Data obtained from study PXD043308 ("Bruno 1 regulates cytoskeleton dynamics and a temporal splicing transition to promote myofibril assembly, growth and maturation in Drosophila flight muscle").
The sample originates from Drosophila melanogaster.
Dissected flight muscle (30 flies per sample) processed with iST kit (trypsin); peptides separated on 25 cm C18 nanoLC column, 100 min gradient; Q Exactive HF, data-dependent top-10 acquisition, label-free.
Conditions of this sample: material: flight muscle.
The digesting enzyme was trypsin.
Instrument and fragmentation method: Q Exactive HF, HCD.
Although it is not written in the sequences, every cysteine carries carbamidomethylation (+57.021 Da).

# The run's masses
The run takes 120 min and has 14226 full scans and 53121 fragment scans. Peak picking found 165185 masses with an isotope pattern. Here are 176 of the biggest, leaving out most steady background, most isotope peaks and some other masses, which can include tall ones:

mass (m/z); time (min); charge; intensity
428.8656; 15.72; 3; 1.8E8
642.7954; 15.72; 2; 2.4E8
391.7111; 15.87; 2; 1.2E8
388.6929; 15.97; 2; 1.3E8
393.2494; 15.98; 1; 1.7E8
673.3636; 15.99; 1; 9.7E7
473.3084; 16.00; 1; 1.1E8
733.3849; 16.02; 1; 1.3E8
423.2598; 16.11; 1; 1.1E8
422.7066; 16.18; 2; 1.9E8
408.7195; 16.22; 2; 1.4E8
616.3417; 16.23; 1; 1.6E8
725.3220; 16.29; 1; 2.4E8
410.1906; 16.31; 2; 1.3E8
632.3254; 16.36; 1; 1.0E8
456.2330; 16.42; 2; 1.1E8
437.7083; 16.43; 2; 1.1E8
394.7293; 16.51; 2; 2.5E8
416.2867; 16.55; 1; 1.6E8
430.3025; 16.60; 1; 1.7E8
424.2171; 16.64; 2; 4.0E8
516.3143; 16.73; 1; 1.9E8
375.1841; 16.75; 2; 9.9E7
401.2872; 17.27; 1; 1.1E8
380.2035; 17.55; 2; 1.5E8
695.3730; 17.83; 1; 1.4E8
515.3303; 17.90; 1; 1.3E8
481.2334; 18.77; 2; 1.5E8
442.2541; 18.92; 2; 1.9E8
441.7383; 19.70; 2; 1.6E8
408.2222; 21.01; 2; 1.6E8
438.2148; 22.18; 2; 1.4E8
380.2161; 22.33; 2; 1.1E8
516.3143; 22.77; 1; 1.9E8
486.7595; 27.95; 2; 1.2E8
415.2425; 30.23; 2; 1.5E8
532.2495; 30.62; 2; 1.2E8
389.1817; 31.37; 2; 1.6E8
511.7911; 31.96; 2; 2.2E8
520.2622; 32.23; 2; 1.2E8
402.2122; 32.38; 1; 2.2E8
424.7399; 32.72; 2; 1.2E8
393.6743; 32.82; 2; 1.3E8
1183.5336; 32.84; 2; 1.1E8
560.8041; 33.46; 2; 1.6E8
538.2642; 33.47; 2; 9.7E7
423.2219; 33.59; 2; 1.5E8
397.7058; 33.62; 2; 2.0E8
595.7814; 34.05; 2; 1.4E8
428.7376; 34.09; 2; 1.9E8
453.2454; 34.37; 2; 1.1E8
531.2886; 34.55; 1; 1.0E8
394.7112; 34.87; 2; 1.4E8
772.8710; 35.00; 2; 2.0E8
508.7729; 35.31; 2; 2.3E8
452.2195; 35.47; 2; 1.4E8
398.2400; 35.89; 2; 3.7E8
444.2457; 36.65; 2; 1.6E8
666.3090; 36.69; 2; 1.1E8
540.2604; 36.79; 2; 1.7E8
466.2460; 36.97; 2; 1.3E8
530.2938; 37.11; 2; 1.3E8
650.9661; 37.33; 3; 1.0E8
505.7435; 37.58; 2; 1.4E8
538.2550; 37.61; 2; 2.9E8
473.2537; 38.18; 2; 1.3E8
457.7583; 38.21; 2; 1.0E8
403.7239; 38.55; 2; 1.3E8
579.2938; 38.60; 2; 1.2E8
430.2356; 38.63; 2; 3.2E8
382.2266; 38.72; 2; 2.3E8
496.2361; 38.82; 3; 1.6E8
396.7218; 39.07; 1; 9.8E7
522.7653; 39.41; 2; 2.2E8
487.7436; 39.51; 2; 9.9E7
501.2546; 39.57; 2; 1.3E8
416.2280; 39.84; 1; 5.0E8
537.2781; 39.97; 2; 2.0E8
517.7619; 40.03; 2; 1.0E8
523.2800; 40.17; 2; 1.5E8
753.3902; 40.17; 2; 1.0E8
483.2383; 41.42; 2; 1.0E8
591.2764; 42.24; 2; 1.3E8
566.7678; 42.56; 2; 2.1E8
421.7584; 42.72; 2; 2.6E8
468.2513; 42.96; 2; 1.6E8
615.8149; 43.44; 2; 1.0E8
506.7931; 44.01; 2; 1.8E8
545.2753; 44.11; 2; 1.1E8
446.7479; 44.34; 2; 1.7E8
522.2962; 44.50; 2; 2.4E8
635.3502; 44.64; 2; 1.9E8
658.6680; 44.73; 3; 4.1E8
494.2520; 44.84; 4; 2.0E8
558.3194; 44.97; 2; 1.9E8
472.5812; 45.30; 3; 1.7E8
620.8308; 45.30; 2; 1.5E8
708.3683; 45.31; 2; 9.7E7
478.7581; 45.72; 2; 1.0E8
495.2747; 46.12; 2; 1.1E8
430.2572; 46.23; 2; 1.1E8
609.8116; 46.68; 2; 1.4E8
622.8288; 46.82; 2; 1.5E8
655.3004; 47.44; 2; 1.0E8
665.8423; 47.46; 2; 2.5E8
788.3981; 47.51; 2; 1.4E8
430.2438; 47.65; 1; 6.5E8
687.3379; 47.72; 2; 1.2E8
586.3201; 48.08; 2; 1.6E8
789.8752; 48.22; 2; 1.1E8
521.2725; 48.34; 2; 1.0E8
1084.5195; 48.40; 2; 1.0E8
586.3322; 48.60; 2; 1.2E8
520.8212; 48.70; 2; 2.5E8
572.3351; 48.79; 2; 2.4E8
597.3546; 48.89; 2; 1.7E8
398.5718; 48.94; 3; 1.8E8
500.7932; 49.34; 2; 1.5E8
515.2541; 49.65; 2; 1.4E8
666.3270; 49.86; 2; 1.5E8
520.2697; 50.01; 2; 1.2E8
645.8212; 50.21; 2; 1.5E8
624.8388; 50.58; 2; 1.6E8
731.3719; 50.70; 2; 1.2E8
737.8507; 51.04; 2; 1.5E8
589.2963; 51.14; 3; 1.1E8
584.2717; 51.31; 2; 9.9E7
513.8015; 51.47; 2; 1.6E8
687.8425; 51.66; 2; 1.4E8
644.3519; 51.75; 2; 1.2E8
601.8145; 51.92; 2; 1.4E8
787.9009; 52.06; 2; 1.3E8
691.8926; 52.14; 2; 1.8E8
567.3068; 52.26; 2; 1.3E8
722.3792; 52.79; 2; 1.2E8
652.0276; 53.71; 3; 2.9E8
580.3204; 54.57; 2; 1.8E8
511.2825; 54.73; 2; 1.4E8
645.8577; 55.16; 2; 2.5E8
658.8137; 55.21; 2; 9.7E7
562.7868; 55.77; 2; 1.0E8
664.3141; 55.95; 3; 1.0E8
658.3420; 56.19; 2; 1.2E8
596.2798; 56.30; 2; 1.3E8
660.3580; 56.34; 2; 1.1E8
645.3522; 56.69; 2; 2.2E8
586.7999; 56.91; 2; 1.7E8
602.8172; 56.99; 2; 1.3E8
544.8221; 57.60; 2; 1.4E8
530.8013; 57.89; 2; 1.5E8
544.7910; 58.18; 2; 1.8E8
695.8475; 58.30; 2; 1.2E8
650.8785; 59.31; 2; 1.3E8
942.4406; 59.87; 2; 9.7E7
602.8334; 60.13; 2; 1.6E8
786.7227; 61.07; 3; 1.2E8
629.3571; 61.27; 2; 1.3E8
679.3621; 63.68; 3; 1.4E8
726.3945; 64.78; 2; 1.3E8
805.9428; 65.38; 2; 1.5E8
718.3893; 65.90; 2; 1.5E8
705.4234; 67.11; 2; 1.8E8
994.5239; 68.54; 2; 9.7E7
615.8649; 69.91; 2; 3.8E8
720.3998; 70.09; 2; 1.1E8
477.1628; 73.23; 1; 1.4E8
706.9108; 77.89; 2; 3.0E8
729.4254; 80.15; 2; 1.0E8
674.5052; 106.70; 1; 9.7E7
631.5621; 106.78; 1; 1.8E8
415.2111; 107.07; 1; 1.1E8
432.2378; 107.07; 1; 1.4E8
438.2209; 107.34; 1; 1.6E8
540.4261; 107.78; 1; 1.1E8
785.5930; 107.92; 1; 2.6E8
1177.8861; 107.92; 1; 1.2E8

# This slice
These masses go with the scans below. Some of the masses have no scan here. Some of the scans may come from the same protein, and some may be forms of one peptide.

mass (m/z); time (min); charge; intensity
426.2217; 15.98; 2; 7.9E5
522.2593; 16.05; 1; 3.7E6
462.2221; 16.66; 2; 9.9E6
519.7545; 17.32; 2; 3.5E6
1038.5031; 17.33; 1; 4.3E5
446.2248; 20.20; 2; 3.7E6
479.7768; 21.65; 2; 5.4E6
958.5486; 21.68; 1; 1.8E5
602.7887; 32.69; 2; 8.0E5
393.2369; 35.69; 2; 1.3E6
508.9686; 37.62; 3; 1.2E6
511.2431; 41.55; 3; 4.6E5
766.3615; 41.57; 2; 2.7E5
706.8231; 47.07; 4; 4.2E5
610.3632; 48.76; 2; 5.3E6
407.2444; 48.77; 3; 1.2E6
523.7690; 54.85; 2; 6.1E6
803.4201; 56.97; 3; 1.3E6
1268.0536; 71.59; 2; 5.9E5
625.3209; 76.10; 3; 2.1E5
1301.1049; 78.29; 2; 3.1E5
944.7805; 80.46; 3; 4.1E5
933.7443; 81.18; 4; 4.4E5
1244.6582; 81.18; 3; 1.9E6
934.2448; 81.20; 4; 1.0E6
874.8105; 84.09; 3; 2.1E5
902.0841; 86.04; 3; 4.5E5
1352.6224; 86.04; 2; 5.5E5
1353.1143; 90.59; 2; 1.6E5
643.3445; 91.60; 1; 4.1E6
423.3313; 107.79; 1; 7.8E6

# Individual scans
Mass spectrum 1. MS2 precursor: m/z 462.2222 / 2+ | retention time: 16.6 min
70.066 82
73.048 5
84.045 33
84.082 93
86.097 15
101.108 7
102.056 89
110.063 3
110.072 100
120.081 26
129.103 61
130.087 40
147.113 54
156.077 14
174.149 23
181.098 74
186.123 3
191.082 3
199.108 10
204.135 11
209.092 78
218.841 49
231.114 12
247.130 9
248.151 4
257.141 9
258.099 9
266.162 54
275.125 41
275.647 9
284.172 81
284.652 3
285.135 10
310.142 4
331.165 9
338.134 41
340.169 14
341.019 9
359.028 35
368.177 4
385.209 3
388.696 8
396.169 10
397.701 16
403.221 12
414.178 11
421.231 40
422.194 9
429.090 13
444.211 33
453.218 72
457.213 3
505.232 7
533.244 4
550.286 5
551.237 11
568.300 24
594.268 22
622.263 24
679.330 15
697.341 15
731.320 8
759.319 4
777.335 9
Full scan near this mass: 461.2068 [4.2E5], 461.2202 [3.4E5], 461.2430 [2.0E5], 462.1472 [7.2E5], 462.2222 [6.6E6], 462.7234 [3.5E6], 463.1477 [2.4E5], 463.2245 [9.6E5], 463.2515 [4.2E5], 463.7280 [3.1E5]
Annotated peaks: 147.113 is y1+ +K, 284.172 is y2+ +H, 421.231 is y3+ +H, 568.300 is y4+ +F, 284.652 is y4++, 697.341 is y5+ +E, 397.701 is y6++ +P, 777.335 is b6+, 129.103 is y1-H2O+, 130.087 is y1-NH3+, 266.162 is y2-H2O+, 403.221 is y3-H2O+, 550.286 is y4-H2O+, 679.330 is y5-H2O+, 340.169 is y5-H2O++, 388.696 is y6-H2O++, 209.092 is b2-H2O+, 338.134 is b3-H2O+, 622.263 is b5-H2O+, 759.319 is b6-H2O+, 102.056 is a1+, 199.108 is a2+, 453.218 is p-H2O++, 247.130 is internal HH-CO, 257.141 is internal FH-CO, 275.125 is internal HH, 285.135 is internal FH, 396.169 is internal EFH-H2O, 414.178 is internal EFH, 422.194 is internal FHH, 551.237 is internal EFHH, 70.066 is P immonium, 84.045 is E-H2O immonium, 84.082 is K-NH3 immonium, 101.108 is K immonium, 110.072 is H immonium, 120.081 is F immonium
Candidate sequences:
1) EPEFHHK (0.99)
From: RH73259p (Vajk1, Q9V3G8)

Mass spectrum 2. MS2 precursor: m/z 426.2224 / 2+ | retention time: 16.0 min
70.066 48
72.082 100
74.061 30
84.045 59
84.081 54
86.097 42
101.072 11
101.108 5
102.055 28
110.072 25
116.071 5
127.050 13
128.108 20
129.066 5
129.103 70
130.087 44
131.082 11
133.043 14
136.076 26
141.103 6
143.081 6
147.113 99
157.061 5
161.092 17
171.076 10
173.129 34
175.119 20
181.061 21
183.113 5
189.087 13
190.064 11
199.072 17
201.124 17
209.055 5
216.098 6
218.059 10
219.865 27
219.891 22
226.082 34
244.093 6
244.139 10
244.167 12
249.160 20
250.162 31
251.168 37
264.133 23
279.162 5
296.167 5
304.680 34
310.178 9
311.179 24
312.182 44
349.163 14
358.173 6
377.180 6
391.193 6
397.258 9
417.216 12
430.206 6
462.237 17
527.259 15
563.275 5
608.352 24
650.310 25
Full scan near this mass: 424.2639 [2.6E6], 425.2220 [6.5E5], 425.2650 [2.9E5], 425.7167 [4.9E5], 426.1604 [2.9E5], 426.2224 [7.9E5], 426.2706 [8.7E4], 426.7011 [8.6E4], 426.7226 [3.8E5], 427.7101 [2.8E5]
Annotated peaks: no assignments
Candidate sequences: not identified

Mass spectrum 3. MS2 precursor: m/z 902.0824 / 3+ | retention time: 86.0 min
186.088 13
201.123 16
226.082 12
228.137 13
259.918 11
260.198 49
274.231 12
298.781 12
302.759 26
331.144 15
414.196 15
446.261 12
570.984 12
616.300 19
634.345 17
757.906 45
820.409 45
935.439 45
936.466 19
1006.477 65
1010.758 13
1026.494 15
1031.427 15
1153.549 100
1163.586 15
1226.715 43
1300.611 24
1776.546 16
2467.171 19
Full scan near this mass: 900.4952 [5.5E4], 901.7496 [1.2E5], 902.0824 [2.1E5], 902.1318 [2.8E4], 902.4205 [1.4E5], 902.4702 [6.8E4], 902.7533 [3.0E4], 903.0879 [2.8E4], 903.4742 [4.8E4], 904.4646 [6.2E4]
Annotated peaks: 260.198 is y2+ +IK, 446.261 is y4+ +AD, 634.345 is y6+ +ST, 820.409 is y7+ +W, 935.439 is y8+ +D, 1006.477 is y9+ +A, 1153.549 is y10+ +F, 1300.611 is y11+ +F, 1026.494 is y18-NH3++, 1031.427 is b11-NH3+, 186.088 is internal QG, 414.196 is internal DQGL
Candidate sequences:
1) NGSFDGGDQGLLNQFFADWSTADIK selected as M+1 (0.65)
2) N(+0.98)GSFDGGDQGLLNQFFADWSTADIK (0.20)
Either deamidation, or the instrument picked a heavier isotope.
From: glycogenin glucosyltransferase (Gyg, A0A0B4LFW5), if the peptide is right

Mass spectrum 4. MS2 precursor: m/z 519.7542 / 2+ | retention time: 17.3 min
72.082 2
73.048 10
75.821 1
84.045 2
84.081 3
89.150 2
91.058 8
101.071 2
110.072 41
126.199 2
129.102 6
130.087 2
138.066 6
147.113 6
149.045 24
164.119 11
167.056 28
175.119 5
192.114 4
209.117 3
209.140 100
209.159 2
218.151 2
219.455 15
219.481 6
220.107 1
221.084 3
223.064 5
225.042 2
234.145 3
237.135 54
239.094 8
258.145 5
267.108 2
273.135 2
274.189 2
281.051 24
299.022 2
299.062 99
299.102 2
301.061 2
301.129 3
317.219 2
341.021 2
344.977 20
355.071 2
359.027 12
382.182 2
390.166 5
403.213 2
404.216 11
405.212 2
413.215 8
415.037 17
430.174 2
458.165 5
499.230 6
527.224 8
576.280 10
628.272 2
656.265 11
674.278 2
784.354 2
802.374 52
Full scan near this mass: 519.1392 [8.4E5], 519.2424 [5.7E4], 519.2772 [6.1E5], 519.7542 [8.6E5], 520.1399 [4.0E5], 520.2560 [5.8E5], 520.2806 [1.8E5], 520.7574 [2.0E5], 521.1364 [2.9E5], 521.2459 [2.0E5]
Annotated peaks: 147.113 is y1+ +K, 413.215 is y3+ +HE, 576.280 is y4+ +Y, 802.374 is y6+ +PE, 237.135 is b2+ +HV, 382.182 is b6++, 129.102 is y1-H2O+, 130.087 is y1-NH3+, 258.145 is y2-H2O+, 209.140 is a2+, 267.108 is internal HE, 273.135 is internal YH-CO, 301.129 is internal YH, 390.166 is internal PEY, 430.174 is internal EYH, 527.224 is internal PEYH, 656.265 is internal PEYHE, 72.082 is V immonium, 84.045 is E-H2O immonium, 84.081 is K-NH3 immonium, 110.072 is H immonium
Candidate sequences:
1) HVPEYHEK (0.99)
From: RH73259p (Vajk1, Q9V3G8)

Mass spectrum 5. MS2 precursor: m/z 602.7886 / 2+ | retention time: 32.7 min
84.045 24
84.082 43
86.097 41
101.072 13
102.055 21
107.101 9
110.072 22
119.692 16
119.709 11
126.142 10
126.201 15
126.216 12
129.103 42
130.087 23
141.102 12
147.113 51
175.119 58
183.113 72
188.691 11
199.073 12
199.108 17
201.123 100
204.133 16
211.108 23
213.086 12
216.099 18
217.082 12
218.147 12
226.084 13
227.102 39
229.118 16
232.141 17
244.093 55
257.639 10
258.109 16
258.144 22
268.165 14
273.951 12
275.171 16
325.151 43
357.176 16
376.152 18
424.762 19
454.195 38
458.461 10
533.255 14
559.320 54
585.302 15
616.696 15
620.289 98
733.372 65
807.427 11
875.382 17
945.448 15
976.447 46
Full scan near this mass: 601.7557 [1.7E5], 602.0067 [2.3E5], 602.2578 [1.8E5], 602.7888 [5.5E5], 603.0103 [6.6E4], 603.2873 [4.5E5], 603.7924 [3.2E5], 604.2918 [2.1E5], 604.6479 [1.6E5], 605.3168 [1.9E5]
Annotated peaks: 147.113 is y1+ +K, 275.171 is y2+ +Q, 533.255 is y4+ +EE, 620.289 is y5+ +S, 733.372 is y6+ +L, 229.118 is b2+ +EV, 129.103 is y1-H2O+, 130.087 is y1-NH3+, 258.144 is y2-NH3+, 211.108 is b2-H2O+, 325.151 is b3-H2O+, 454.195 is b4-H2O+, 102.055 is a1+, 201.123 is a2+, 199.073 is internal SE-H2O, 216.099 is internal NE-CO, 217.082 is internal SE, 226.084 is internal NE-H2O, 244.093 is internal NE, 258.109 is internal EQ, 357.176 is internal NEL, 84.045 is E-H2O immonium, 84.082 is K-NH3 immonium, 86.097 is L/I immonium, 101.072 is Q immonium
Candidate sequences:
1) EVNELSEEQK (0.99)
From: Cytoplasmic dynein 1 intermediate chain (sw, Q24246)

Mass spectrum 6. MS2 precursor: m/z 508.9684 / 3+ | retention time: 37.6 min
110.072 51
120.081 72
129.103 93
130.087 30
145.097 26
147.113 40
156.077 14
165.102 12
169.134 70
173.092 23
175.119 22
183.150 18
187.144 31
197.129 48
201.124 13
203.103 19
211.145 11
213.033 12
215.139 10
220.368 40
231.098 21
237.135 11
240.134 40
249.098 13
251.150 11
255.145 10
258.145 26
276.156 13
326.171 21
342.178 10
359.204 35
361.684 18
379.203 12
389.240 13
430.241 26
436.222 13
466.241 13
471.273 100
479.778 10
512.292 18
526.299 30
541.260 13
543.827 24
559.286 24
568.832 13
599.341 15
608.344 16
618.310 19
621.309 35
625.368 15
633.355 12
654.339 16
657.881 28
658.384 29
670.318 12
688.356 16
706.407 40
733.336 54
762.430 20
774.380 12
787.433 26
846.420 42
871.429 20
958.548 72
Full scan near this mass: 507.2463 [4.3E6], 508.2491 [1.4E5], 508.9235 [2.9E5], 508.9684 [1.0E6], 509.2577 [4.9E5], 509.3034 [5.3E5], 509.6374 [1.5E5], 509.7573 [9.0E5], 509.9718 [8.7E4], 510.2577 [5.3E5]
Annotated peaks: 147.113 is y1+ +K, 276.156 is y2+ +E, 389.240 is y3+ +I, 526.299 is y4+ +H, 625.368 is y5+ +V, 762.430 is y6+ +H, 958.548 is y8+ +PV, 479.778 is y8++, 543.827 is y9++ +K, 608.344 is y10++ +E, 657.881 is y11++ +V, 706.407 is y12++ +P, 471.273 is y12+++, 211.145 is b2+ +IP, 568.832 is b10++, 129.103 is y1-H2O+, 130.087 is y1-NH3+, 258.145 is y2-H2O+, 599.341 is y10-H2O++, 183.150 is a2+, 326.171 is internal PVE, 110.072 is H immonium, 658.384 is y11++ M+1
Candidate sequences:
1) IPVEKPVHVHIEK (0.99)
From: RH73259p (Vajk1, Q9V3G8)

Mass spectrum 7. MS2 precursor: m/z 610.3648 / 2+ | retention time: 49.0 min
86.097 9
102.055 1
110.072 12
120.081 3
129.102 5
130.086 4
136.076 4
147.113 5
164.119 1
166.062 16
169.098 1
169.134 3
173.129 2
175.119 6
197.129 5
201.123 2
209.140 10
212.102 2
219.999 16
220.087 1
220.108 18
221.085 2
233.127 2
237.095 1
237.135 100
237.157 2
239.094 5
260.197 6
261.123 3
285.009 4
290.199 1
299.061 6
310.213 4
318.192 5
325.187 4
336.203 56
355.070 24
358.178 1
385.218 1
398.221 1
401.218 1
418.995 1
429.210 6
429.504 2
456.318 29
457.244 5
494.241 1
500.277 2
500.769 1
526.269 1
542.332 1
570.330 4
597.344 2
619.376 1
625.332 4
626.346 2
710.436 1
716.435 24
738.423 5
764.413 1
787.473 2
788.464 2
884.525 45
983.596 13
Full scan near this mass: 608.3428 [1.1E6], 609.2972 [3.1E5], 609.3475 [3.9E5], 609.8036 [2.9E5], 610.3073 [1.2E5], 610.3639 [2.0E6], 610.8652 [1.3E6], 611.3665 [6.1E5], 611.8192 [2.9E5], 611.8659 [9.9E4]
Annotated peaks: 147.113 is y1+ +K, 260.197 is y2+ +I, 456.318 is y4+ +PV, 619.376 is y5+ +Y, 716.435 is y6+ +P, 787.473 is y7+ +A, 884.525 is y8+ +P, 983.596 is y9+ +V, 237.135 is b2+ +VH, 336.203 is b3+ +V, 764.413 is b7+, 129.102 is y1-H2O+, 130.086 is y1-NH3+, 318.192 is b3-H2O+, 209.140 is a2+, 169.098 is internal PA, 169.134 is internal VP-CO, 197.129 is internal VP, 233.127 is internal PY-CO, 261.123 is internal PY, 310.213 is internal PVI, 358.178 is internal PYP, 457.244 is internal PYPV, 526.269 is internal PAPYP, 570.330 is internal PYPVI, 625.332 is internal PAPYPV, 86.097 is L/I immonium, 110.072 is H immonium, 136.076 is Y immonium
Candidate sequences:
1) VHVPAPYPVIK (0.99)
From: RH73259p (Vajk1, Q9V3G8)

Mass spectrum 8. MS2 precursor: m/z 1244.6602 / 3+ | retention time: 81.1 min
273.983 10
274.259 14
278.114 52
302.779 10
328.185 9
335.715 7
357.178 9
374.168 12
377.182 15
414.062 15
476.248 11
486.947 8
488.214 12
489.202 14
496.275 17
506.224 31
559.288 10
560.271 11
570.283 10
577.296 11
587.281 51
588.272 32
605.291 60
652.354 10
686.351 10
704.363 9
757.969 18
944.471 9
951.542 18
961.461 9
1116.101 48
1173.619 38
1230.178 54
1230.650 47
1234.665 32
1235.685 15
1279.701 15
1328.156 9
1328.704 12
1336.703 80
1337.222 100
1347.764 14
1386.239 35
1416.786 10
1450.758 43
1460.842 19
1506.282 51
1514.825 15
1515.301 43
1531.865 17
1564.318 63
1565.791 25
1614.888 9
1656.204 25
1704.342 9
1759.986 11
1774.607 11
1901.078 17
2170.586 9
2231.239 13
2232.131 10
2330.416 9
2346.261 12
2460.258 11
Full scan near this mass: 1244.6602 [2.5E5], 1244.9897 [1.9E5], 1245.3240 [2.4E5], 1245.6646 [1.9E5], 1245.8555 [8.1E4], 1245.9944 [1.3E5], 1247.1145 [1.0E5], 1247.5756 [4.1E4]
Annotated peaks: 496.275 is y4+, 652.354 is y6+ +GV, 1234.665 is y11+, 1347.764 is y12+ +L, 1460.842 is y13+ +L, 1531.865 is y14+ +A, 1901.078 is y18+, 2231.239 is y21+ +SQD, 1116.101 is y21++, 2346.261 is y22+ +D, 1173.619 is y22++, 1230.178 is y23++ +L, 1279.701 is y24++ +V, 1336.703 is y25++ +N, 1386.239 is y26++ +V, 1450.758 is y27++ +E, 1514.825 is y28++ +Q, 1564.318 is y29++ +V, 506.224 is b4+, 605.291 is b5+ +V, 704.363 is b6+ +V, 961.461 is b8+ +QE, 1506.282 is y28-NH3++, 374.168 is b3-H2O+, 488.214 is b4-H2O+, 489.202 is b4-NH3+, 587.281 is b5-H2O+, 588.272 is b5-NH3+, 686.351 is b6-H2O+, 577.296 is a5+, 278.114 is internal YN, 328.185 is internal VLD, 357.178 is internal VQE, 377.182 is internal VYN, 476.248 is internal VYNV
Candidate sequences:
1) EVYNVVQEVNVLDSQDAANLALLSRPELGVTFTK (0.99)
From: glycogenin glucosyltransferase (Gyg, A0A0B4LFW5)

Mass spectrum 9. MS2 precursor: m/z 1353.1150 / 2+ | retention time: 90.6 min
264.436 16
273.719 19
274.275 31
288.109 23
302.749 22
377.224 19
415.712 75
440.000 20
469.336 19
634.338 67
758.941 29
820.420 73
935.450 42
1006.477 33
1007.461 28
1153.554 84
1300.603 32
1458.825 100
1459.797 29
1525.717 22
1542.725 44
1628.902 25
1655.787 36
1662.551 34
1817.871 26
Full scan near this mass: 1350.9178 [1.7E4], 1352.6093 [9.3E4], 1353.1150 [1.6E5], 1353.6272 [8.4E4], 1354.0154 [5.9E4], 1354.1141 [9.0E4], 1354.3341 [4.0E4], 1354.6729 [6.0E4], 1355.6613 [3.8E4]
Annotated peaks: 634.338 is y6+, 820.420 is y7+ +W, 935.450 is y8+ +D, 1006.477 is y9+ +A, 1153.554 is y10+ +F, 1300.603 is y11+ +F, 1542.725 is y13+ +NQ, 1655.787 is y14+ +L, 1525.717 is y13-NH3+
Candidate sequences:
1) N(+0.98)GSFDGGDQGLLNQFFADWSTADIK selected as M+1 (0.85)
From: glycogenin glucosyltransferase (Gyg, A0A0B4LFW5)

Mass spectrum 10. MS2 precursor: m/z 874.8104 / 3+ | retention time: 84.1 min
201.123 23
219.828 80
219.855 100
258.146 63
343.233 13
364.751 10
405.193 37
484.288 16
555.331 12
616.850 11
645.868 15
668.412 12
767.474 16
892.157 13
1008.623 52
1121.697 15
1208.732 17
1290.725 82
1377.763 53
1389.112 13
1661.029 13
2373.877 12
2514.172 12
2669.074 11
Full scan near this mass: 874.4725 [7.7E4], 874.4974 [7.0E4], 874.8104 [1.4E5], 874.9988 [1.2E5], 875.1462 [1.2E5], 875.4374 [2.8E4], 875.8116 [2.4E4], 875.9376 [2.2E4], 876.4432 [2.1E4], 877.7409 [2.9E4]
Annotated peaks: 484.288 is y4+, 555.331 is y5+ +A, 668.412 is y6+ +L, 767.474 is y7+ +V, 1008.623 is y10+ +GAL, 1121.697 is y11+ +L, 1208.732 is y12+ +S, 405.193 is b3+ +FAW, 258.146 is internal SLG
Candidate sequences:
1) FAWVTLTTNDTYSLGALVLAHSLK selected as M+1 (0.85)
From: glycogenin glucosyltransferase (Gyg, A0A0B4LFW5)

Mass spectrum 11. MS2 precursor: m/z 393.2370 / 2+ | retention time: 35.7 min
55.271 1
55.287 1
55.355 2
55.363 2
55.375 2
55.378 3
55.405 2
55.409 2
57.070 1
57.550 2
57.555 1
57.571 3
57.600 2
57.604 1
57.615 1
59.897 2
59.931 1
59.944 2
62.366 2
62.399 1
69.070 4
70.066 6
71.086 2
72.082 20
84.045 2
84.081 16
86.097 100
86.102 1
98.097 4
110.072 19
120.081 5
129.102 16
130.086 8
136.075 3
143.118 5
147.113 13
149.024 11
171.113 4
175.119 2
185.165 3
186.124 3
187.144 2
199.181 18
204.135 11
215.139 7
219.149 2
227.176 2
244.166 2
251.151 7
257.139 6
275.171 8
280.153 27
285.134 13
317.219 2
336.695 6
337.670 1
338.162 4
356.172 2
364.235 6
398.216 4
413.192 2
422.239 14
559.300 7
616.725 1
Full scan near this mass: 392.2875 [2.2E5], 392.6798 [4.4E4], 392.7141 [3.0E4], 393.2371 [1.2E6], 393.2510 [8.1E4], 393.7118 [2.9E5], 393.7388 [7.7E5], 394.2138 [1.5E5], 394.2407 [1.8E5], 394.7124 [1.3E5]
Annotated peaks: 147.113 is y1+ +K, 204.135 is y2+ +G, 275.171 is y3+ +A, 422.239 is y4+ +F, 559.300 is y5+ +H, 280.153 is y5++, 336.695 is y6++ +L, 227.176 is b2+ +IL, 364.235 is b3+ +H, 129.102 is y1-H2O+, 130.086 is y1-NH3+, 186.124 is y2-H2O+, 199.181 is a2+, 251.151 is internal LH, 257.139 is internal HF-CO, 285.134 is internal HF, 356.172 is internal HFA, 398.216 is internal LHF, 413.192 is internal HFAG, 84.081 is K-NH3 immonium, 86.097 is L/I immonium, 110.072 is H immonium, 120.081 is F immonium
Candidate sequences:
1) ILHFAGK (0.99)
From: glycogenin glucosyltransferase (Gyg, A0A0B4LFW5)

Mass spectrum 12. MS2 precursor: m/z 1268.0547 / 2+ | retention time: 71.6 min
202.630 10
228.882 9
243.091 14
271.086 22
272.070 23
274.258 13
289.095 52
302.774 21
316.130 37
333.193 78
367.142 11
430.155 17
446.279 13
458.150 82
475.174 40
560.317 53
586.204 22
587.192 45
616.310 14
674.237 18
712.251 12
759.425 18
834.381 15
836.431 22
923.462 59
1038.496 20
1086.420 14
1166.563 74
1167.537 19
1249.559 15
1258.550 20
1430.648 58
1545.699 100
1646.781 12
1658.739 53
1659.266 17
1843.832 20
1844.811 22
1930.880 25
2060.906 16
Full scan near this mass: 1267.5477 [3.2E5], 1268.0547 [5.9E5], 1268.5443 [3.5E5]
Annotated peaks: 333.193 is y2+ +WK, 446.279 is y3+ +I, 560.317 is y4+ +N, 836.431 is y6+ +FE, 923.462 is y7+ +S, 1038.496 is y8+ +D, 1166.563 is y10+ +GA, 1430.648 is y12+ +YT, 1545.699 is y13+ +D, 1658.739 is y14+ +I, 1843.832 is y16+ +GQ, 1930.880 is y17+ +S, 289.095 is b2+ +QC, 475.174 is b3+ +W, 271.086 is b2-H2O+, 272.070 is b2-NH3+, 458.150 is b3-NH3+, 586.204 is b4-H2O+, 587.192 is b4-NH3+, 674.237 is b5-NH3+, 1086.420 is b9-H2O+, 1258.550 is p-H2O++, 316.130 is internal WE
Candidate sequences:
1) QCWESGQIDYTGADSFENIWK selected as M+1 (0.99)
From: glycogenin glucosyltransferase (Gyg, A0A0B4LFW5)

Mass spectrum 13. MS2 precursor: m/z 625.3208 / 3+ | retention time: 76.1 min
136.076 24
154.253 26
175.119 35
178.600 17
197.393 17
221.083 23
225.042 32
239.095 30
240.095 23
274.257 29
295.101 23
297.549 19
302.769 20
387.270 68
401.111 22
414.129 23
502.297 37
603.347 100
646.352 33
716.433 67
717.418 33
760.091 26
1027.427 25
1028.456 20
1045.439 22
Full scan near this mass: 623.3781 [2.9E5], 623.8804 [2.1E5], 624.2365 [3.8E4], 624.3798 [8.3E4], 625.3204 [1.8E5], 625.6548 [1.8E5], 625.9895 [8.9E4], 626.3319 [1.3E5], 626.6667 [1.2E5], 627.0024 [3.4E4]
Annotated peaks: 175.119 is y1+ +R, 387.270 is y3+ +LV, 502.297 is y4+ +D, 603.347 is y5+ +T, 716.433 is y6+ +L, 1045.439 is b9+, 401.111 is b3-H2O+, 1027.427 is b9-H2O+
Candidate sequences:
1) EECIGHFTALLTDLVR (0.90)
From: Uncharacterized protein, isoform C (CG31367, A0A0B4KFB8)

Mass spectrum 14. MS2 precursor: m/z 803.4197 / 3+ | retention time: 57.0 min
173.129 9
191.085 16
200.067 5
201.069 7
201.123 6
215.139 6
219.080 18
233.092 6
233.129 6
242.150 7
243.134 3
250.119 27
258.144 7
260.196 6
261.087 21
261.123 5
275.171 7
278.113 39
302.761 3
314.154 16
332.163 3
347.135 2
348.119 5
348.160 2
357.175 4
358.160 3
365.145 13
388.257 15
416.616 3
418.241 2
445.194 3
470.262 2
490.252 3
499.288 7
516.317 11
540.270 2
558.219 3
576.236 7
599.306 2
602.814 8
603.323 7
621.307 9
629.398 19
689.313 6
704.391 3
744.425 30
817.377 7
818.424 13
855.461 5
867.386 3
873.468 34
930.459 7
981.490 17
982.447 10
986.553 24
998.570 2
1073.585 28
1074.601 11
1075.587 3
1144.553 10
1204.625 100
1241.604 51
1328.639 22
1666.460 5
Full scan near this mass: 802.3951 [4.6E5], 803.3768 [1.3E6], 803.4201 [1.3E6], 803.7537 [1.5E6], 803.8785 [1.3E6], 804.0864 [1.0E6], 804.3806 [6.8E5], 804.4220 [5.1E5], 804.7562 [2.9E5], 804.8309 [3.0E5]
Annotated peaks: no assignments
Candidate sequences: not identified
A peptide near this m/z would explain some peaks: NYSPYYNTIDDLK [z=2] - 260.196 is y2+, 278.113 is b2+, 365.145 is b3+, 490.252 is y4+, 818.424 is y7+, 981.490 is y8+, 1144.553 is y9+, 1241.604 is y10+, 1328.639 is y11+

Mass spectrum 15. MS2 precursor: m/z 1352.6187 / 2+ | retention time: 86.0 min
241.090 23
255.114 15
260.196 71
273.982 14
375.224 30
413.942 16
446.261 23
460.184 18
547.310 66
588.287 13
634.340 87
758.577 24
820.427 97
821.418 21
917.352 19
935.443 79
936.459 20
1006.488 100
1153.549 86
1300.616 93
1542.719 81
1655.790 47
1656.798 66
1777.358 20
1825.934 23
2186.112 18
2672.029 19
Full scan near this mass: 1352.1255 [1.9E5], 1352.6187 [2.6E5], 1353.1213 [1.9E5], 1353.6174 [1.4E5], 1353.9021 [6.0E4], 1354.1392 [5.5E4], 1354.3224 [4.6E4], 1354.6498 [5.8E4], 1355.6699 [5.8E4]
Annotated peaks: 260.196 is y2+ +IK, 375.224 is y3+ +D, 446.261 is y4+ +A, 547.310 is y5+ +T, 634.340 is y6+ +S, 820.427 is y7+ +W, 935.443 is y8+ +D, 1006.488 is y9+ +A, 1153.549 is y10+ +F, 1300.616 is y11+ +F, 1542.719 is y13+ +NQ, 1655.790 is y14+ +L, 1825.934 is y16+ +GL, 241.090 is b3-H2O+, 917.352 is b10-H2O+, 460.184 is internal ADWS, 1656.798 is y14+ M+1
Candidate sequences:
1) NGSFDGGDQGLLNQFFADWSTADIK selected as M+1 (0.75)
2) N(+0.98)GSFDGGDQGLLNQFFADWSTADIK (0.20)
Either deamidation, or the instrument picked a heavier isotope.
From: glycogenin glucosyltransferase (Gyg, A0A0B4LFW5)

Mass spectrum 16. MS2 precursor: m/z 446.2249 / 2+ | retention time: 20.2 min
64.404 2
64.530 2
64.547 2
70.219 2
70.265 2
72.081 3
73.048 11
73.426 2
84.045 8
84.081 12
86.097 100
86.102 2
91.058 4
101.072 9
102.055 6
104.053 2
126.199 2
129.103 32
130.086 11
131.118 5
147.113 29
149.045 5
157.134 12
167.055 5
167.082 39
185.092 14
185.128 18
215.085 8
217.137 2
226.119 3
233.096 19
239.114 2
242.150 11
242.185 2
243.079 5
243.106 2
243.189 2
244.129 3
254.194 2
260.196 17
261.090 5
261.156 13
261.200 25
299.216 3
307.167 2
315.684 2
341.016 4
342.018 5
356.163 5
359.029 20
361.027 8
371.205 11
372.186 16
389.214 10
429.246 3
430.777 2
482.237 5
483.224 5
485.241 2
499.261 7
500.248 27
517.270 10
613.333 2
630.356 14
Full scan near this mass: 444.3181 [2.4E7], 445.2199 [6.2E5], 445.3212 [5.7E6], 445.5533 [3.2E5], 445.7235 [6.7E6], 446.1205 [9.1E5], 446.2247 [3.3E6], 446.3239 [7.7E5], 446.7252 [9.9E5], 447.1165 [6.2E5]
Annotated peaks: no assignments
Candidate sequences: no peptide assigned

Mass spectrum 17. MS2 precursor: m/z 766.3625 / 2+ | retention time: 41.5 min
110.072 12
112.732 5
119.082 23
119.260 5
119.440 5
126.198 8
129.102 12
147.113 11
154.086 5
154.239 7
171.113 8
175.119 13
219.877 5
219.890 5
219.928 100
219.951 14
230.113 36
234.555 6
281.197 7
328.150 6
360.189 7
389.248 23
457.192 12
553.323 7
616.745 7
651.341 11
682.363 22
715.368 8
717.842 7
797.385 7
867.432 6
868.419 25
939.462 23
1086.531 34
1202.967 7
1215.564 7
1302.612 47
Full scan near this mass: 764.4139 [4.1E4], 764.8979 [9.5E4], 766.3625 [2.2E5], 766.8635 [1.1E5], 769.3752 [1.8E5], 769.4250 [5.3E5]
Annotated peaks: 175.119 is y1+ +R, 553.323 is y4+ +LHQ, 682.363 is y5+ +E, 797.385 is y6+ +D, 868.419 is y7+ +A, 939.462 is y8+ +A, 1086.531 is y9+ +F, 1215.564 is y10+ +E, 1302.612 is y11+ +S, 230.113 is b2+ +TQ, 110.072 is H immonium
Candidate sequences:
1) TQSEFAADELHQR (0.99)
From: glycogenin glucosyltransferase (Gyg, A0A0B4LFW5)

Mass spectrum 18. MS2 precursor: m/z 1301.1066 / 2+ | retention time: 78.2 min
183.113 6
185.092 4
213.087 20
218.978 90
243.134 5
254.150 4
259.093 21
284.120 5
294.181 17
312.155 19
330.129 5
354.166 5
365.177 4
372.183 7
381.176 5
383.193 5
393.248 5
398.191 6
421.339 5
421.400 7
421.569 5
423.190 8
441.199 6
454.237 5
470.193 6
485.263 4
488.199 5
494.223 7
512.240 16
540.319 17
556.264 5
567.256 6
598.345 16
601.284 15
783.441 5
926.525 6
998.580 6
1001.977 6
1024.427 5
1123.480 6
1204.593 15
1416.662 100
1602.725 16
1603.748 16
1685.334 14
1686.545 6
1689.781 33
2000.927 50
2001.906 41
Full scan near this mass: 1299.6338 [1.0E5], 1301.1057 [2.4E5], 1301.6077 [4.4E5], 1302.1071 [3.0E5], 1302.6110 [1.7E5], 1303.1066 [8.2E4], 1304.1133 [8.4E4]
Annotated peaks: 294.181 is y2+ +FK, 393.248 is y3+ +V, 540.319 is y4+ +F, 783.441 is y7+ +SGV, 1204.593 is y10+ +CFN, 1416.662 is y12+ +PD, 1602.725 is y13+ +W, 1689.781 is y14+ +S, 2000.927 is y17+ +PDV, 259.093 is b2+ +EE, 372.183 is b3+ +L, 601.284 is b6+ +SAA, 354.166 is b3-H2O+, 441.199 is b4-H2O+, 512.240 is b5-H2O+, 185.092 is internal PD-CO, 213.087 is internal PD, 243.134 is internal EL, 312.155 is internal PDV, 383.193 is internal APDV
Candidate sequences:
1) EELSAAPDVSWPDCFNSGVFVFK (0.99)
From: glycogenin glucosyltransferase (Gyg, A0A0B4LFW5)

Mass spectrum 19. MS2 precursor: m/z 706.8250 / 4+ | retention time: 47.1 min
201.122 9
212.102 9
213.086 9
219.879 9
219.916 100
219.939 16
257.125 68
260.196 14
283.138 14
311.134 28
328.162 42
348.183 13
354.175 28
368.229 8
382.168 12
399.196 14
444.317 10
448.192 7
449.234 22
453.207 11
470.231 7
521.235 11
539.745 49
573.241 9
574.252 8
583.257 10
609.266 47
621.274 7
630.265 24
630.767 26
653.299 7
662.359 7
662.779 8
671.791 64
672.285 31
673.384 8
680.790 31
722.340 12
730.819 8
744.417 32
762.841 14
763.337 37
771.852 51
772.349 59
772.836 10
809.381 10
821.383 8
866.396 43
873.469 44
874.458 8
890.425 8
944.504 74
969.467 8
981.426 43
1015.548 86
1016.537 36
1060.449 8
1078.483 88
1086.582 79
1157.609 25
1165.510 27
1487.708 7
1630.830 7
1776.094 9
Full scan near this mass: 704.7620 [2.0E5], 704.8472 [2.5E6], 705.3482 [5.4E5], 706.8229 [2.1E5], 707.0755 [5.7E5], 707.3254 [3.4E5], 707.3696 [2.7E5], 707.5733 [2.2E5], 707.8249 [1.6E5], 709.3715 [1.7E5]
Annotated peaks: no assignments
Candidate sequences: none found

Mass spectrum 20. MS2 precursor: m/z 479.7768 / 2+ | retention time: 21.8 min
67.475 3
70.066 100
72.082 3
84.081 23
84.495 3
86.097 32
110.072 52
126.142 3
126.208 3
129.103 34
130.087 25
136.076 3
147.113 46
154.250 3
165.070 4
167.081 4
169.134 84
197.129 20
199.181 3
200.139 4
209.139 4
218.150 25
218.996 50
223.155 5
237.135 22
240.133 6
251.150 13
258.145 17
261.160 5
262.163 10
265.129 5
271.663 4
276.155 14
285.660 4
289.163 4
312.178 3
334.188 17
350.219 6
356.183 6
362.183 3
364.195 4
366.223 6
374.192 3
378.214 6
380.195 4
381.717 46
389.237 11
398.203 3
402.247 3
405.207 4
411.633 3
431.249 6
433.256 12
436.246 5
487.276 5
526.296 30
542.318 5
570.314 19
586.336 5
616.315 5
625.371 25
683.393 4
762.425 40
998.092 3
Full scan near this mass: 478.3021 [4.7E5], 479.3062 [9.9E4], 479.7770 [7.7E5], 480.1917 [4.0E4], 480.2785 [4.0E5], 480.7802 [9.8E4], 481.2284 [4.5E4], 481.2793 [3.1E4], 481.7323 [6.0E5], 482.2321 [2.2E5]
Against scan 6, this peptide measures about 566.34 Da lighter. The peaks in common include scan 6's y1+, y2+, y3+, y4+, y5+ and y6+. Shifted by that mass, divided by the ion's charge: that scan's b10++ to 285.660 (b5++ here).
Annotated peaks: 147.113 is y1+ +K, 276.155 is y2+ +E, 389.237 is y3+ +I, 526.296 is y4+ +H, 625.371 is y5+ +V, 762.425 is y6+ +H, 381.717 is y6++, 431.249 is y7++ +V, 197.129 is b2+ +PV, 334.188 is b3+ +H, 433.256 is b4+ +V, 570.314 is b5+ +H, 285.660 is b5++, 683.393 is b6+ +I, 129.103 is y1-H2O+, 130.087 is y1-NH3+, 258.145 is y2-H2O+, 169.134 is a2+, 542.318 is a5+, 209.139 is internal VH-CO, 223.155 is internal HI-CO, 237.135 is internal VH, 251.150 is internal HI, 350.219 is internal VHI, 362.183 is internal HIE-H2O, 374.192 is internal HVH, 380.195 is internal HIE, 487.276 is internal HVHI, 70.066 is P immonium, 72.082 is V immonium, 84.081 is K-NH3 immonium, 86.097 is L/I immonium, 110.072 is H immonium
Candidate sequences:
1) PVHVHIEK (0.99)
From: RH73259p (Vajk1, Q9V3G8)

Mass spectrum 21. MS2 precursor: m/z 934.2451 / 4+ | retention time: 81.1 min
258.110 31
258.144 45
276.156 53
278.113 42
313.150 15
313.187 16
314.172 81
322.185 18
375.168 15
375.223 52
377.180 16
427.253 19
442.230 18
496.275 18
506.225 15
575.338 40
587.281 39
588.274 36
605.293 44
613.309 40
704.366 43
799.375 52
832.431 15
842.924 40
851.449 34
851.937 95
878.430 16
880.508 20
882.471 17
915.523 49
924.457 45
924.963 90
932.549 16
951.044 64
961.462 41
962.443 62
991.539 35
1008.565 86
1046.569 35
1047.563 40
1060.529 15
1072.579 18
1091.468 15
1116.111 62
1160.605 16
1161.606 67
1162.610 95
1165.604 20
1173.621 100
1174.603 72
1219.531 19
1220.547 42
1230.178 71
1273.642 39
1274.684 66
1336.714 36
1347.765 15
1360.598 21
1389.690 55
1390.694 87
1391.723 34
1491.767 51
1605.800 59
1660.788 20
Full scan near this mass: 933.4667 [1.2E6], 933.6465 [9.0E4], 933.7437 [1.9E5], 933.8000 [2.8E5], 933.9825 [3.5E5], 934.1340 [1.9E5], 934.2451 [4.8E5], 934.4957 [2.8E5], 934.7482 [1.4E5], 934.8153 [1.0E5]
Annotated peaks: 496.275 is y4+, 991.539 is y9+, 1347.765 is y12+ +LSR, 915.523 is y17++, 951.044 is y18++ +A, 1008.565 is y19++ +D, 1072.579 is y20++ +Q, 1116.111 is y21++ +S, 1173.621 is y22++ +D, 1230.178 is y23++ +L, 1336.714 is y25++ +NV, 506.225 is b4+, 605.293 is b5+ +V, 704.366 is b6+ +V, 832.431 is b7+ +Q, 961.462 is b8+ +E, 1060.529 is b9+ +V, 1273.642 is b11+ +NV, 587.281 is b5-H2O+, 588.274 is b5-NH3+, 258.110 is internal DAA, 258.144 is internal GVT, 313.187 is internal NVV, 377.180 is internal VYN, 442.230 is internal EVNV
Candidate sequences:
1) EVYNVVQEVNVLDSQDAANLALLSRPELGVTFTK selected as M+2 (0.90)
From: glycogenin glucosyltransferase (Gyg, A0A0B4LFW5)

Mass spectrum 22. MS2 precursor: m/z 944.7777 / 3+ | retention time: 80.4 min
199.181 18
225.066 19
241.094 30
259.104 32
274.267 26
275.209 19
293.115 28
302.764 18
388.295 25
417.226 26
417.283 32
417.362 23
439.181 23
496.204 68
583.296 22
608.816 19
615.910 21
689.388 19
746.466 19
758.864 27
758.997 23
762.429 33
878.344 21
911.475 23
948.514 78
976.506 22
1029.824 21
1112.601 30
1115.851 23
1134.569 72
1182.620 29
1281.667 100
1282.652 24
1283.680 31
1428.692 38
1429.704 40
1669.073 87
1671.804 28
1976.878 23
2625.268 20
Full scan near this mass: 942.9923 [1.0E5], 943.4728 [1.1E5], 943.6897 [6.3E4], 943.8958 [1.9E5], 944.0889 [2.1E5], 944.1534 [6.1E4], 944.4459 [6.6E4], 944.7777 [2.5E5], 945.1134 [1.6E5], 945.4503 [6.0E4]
Annotated peaks: 275.209 is y2+ +KK, 388.295 is y3+ +I, 762.429 is y7+, 948.514 is y8+ +W, 1134.569 is y10+ +AD, 1281.667 is y11+ +F, 1428.692 is y12+ +F, 1671.804 is y14+ +N(+0.98)Q, 259.104 is b3+ +NGS, 878.344 is b9+, 241.094 is b3-H2O+, 1429.704 is y12+ M+1
Candidate sequences:
1) NGSFDGGDQGLLN(+0.98)QFFADWSTADIKK (0.75)
2) NGSFDGGDQGLLNQ(+0.98)FFADWSTADIKK (0.10)
From: glycogenin glucosyltransferase (Gyg, A0A0B4LFW5)

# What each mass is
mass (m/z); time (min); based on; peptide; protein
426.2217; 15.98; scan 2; unknown; -
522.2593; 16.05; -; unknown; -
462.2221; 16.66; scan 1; EPEFHHK; Vajk1
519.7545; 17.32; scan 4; HVPEYHEK; Vajk1
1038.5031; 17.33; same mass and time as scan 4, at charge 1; HVPEYHEK; Vajk1
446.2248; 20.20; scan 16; unknown; -
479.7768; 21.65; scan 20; PVHVHIEK; Vajk1
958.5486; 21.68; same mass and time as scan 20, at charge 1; PVHVHIEK; Vajk1
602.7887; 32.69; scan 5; EVNELSEEQK; sw
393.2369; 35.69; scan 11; ILHFAGK; Gyg
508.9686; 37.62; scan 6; IPVEKPVHVHIEK; Vajk1
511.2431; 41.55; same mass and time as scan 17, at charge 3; TQSEFAADELHQR; Gyg
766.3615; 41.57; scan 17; TQSEFAADELHQR; Gyg
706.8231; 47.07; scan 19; unknown; -
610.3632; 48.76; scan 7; VHVPAPYPVIK; Vajk1
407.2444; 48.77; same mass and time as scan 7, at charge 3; VHVPAPYPVIK; Vajk1
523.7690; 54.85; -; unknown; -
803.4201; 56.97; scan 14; unknown; -
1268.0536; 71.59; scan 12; QCWESGQIDYTGADSFENIWK selected as M+1; Gyg
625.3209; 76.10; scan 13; EECIGHFTALLTDLVR; Uncharacterized protein, isoform C (A0A0B4KFB8)
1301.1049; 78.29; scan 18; EELSAAPDVSWPDCFNSGVFVFK; Gyg
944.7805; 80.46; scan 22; NGSFDGGDQGLLN(+0.98)QFFADWSTADIKK (uncertain); Gyg
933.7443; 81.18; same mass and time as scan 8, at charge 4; EVYNVVQEVNVLDSQDAANLALLSRPELGVTFTK; Gyg
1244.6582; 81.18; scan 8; EVYNVVQEVNVLDSQDAANLALLSRPELGVTFTK; Gyg
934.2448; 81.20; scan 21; EVYNVVQEVNVLDSQDAANLALLSRPELGVTFTK selected as M+2; Gyg
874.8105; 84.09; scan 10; FAWVTLTTNDTYSLGALVLAHSLK selected as M+1; Gyg
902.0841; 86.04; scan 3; NGSFDGGDQGLLNQFFADWSTADIK selected as M+1 (uncertain); Gyg, if the peptide is right
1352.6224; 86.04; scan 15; NGSFDGGDQGLLNQFFADWSTADIK selected as M+1 (uncertain); Gyg
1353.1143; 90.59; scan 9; N(+0.98)GSFDGGDQGLLNQFFADWSTADIK selected as M+1; Gyg
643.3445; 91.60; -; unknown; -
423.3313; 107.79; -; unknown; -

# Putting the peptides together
- Scans 1, 4, 6, 7 and 20: 5 peptides of RH73259p (Vajk1, Q9V3G8). These scans cover residues 275-285, 301-321 and 327-333 of its 373 residues.
- Scans 8, 9, 10, 11, 12, 15, 17, 18, 21 and 22: 8 peptides of glycogenin glucosyltransferase (Gyg, A0A0B4LFW5). These scans cover residues 4-27, 53-86, 118-140, 156-181, 210-216, 295-307 and 528-548 of its 699 residues. Scan 3 may belong here too.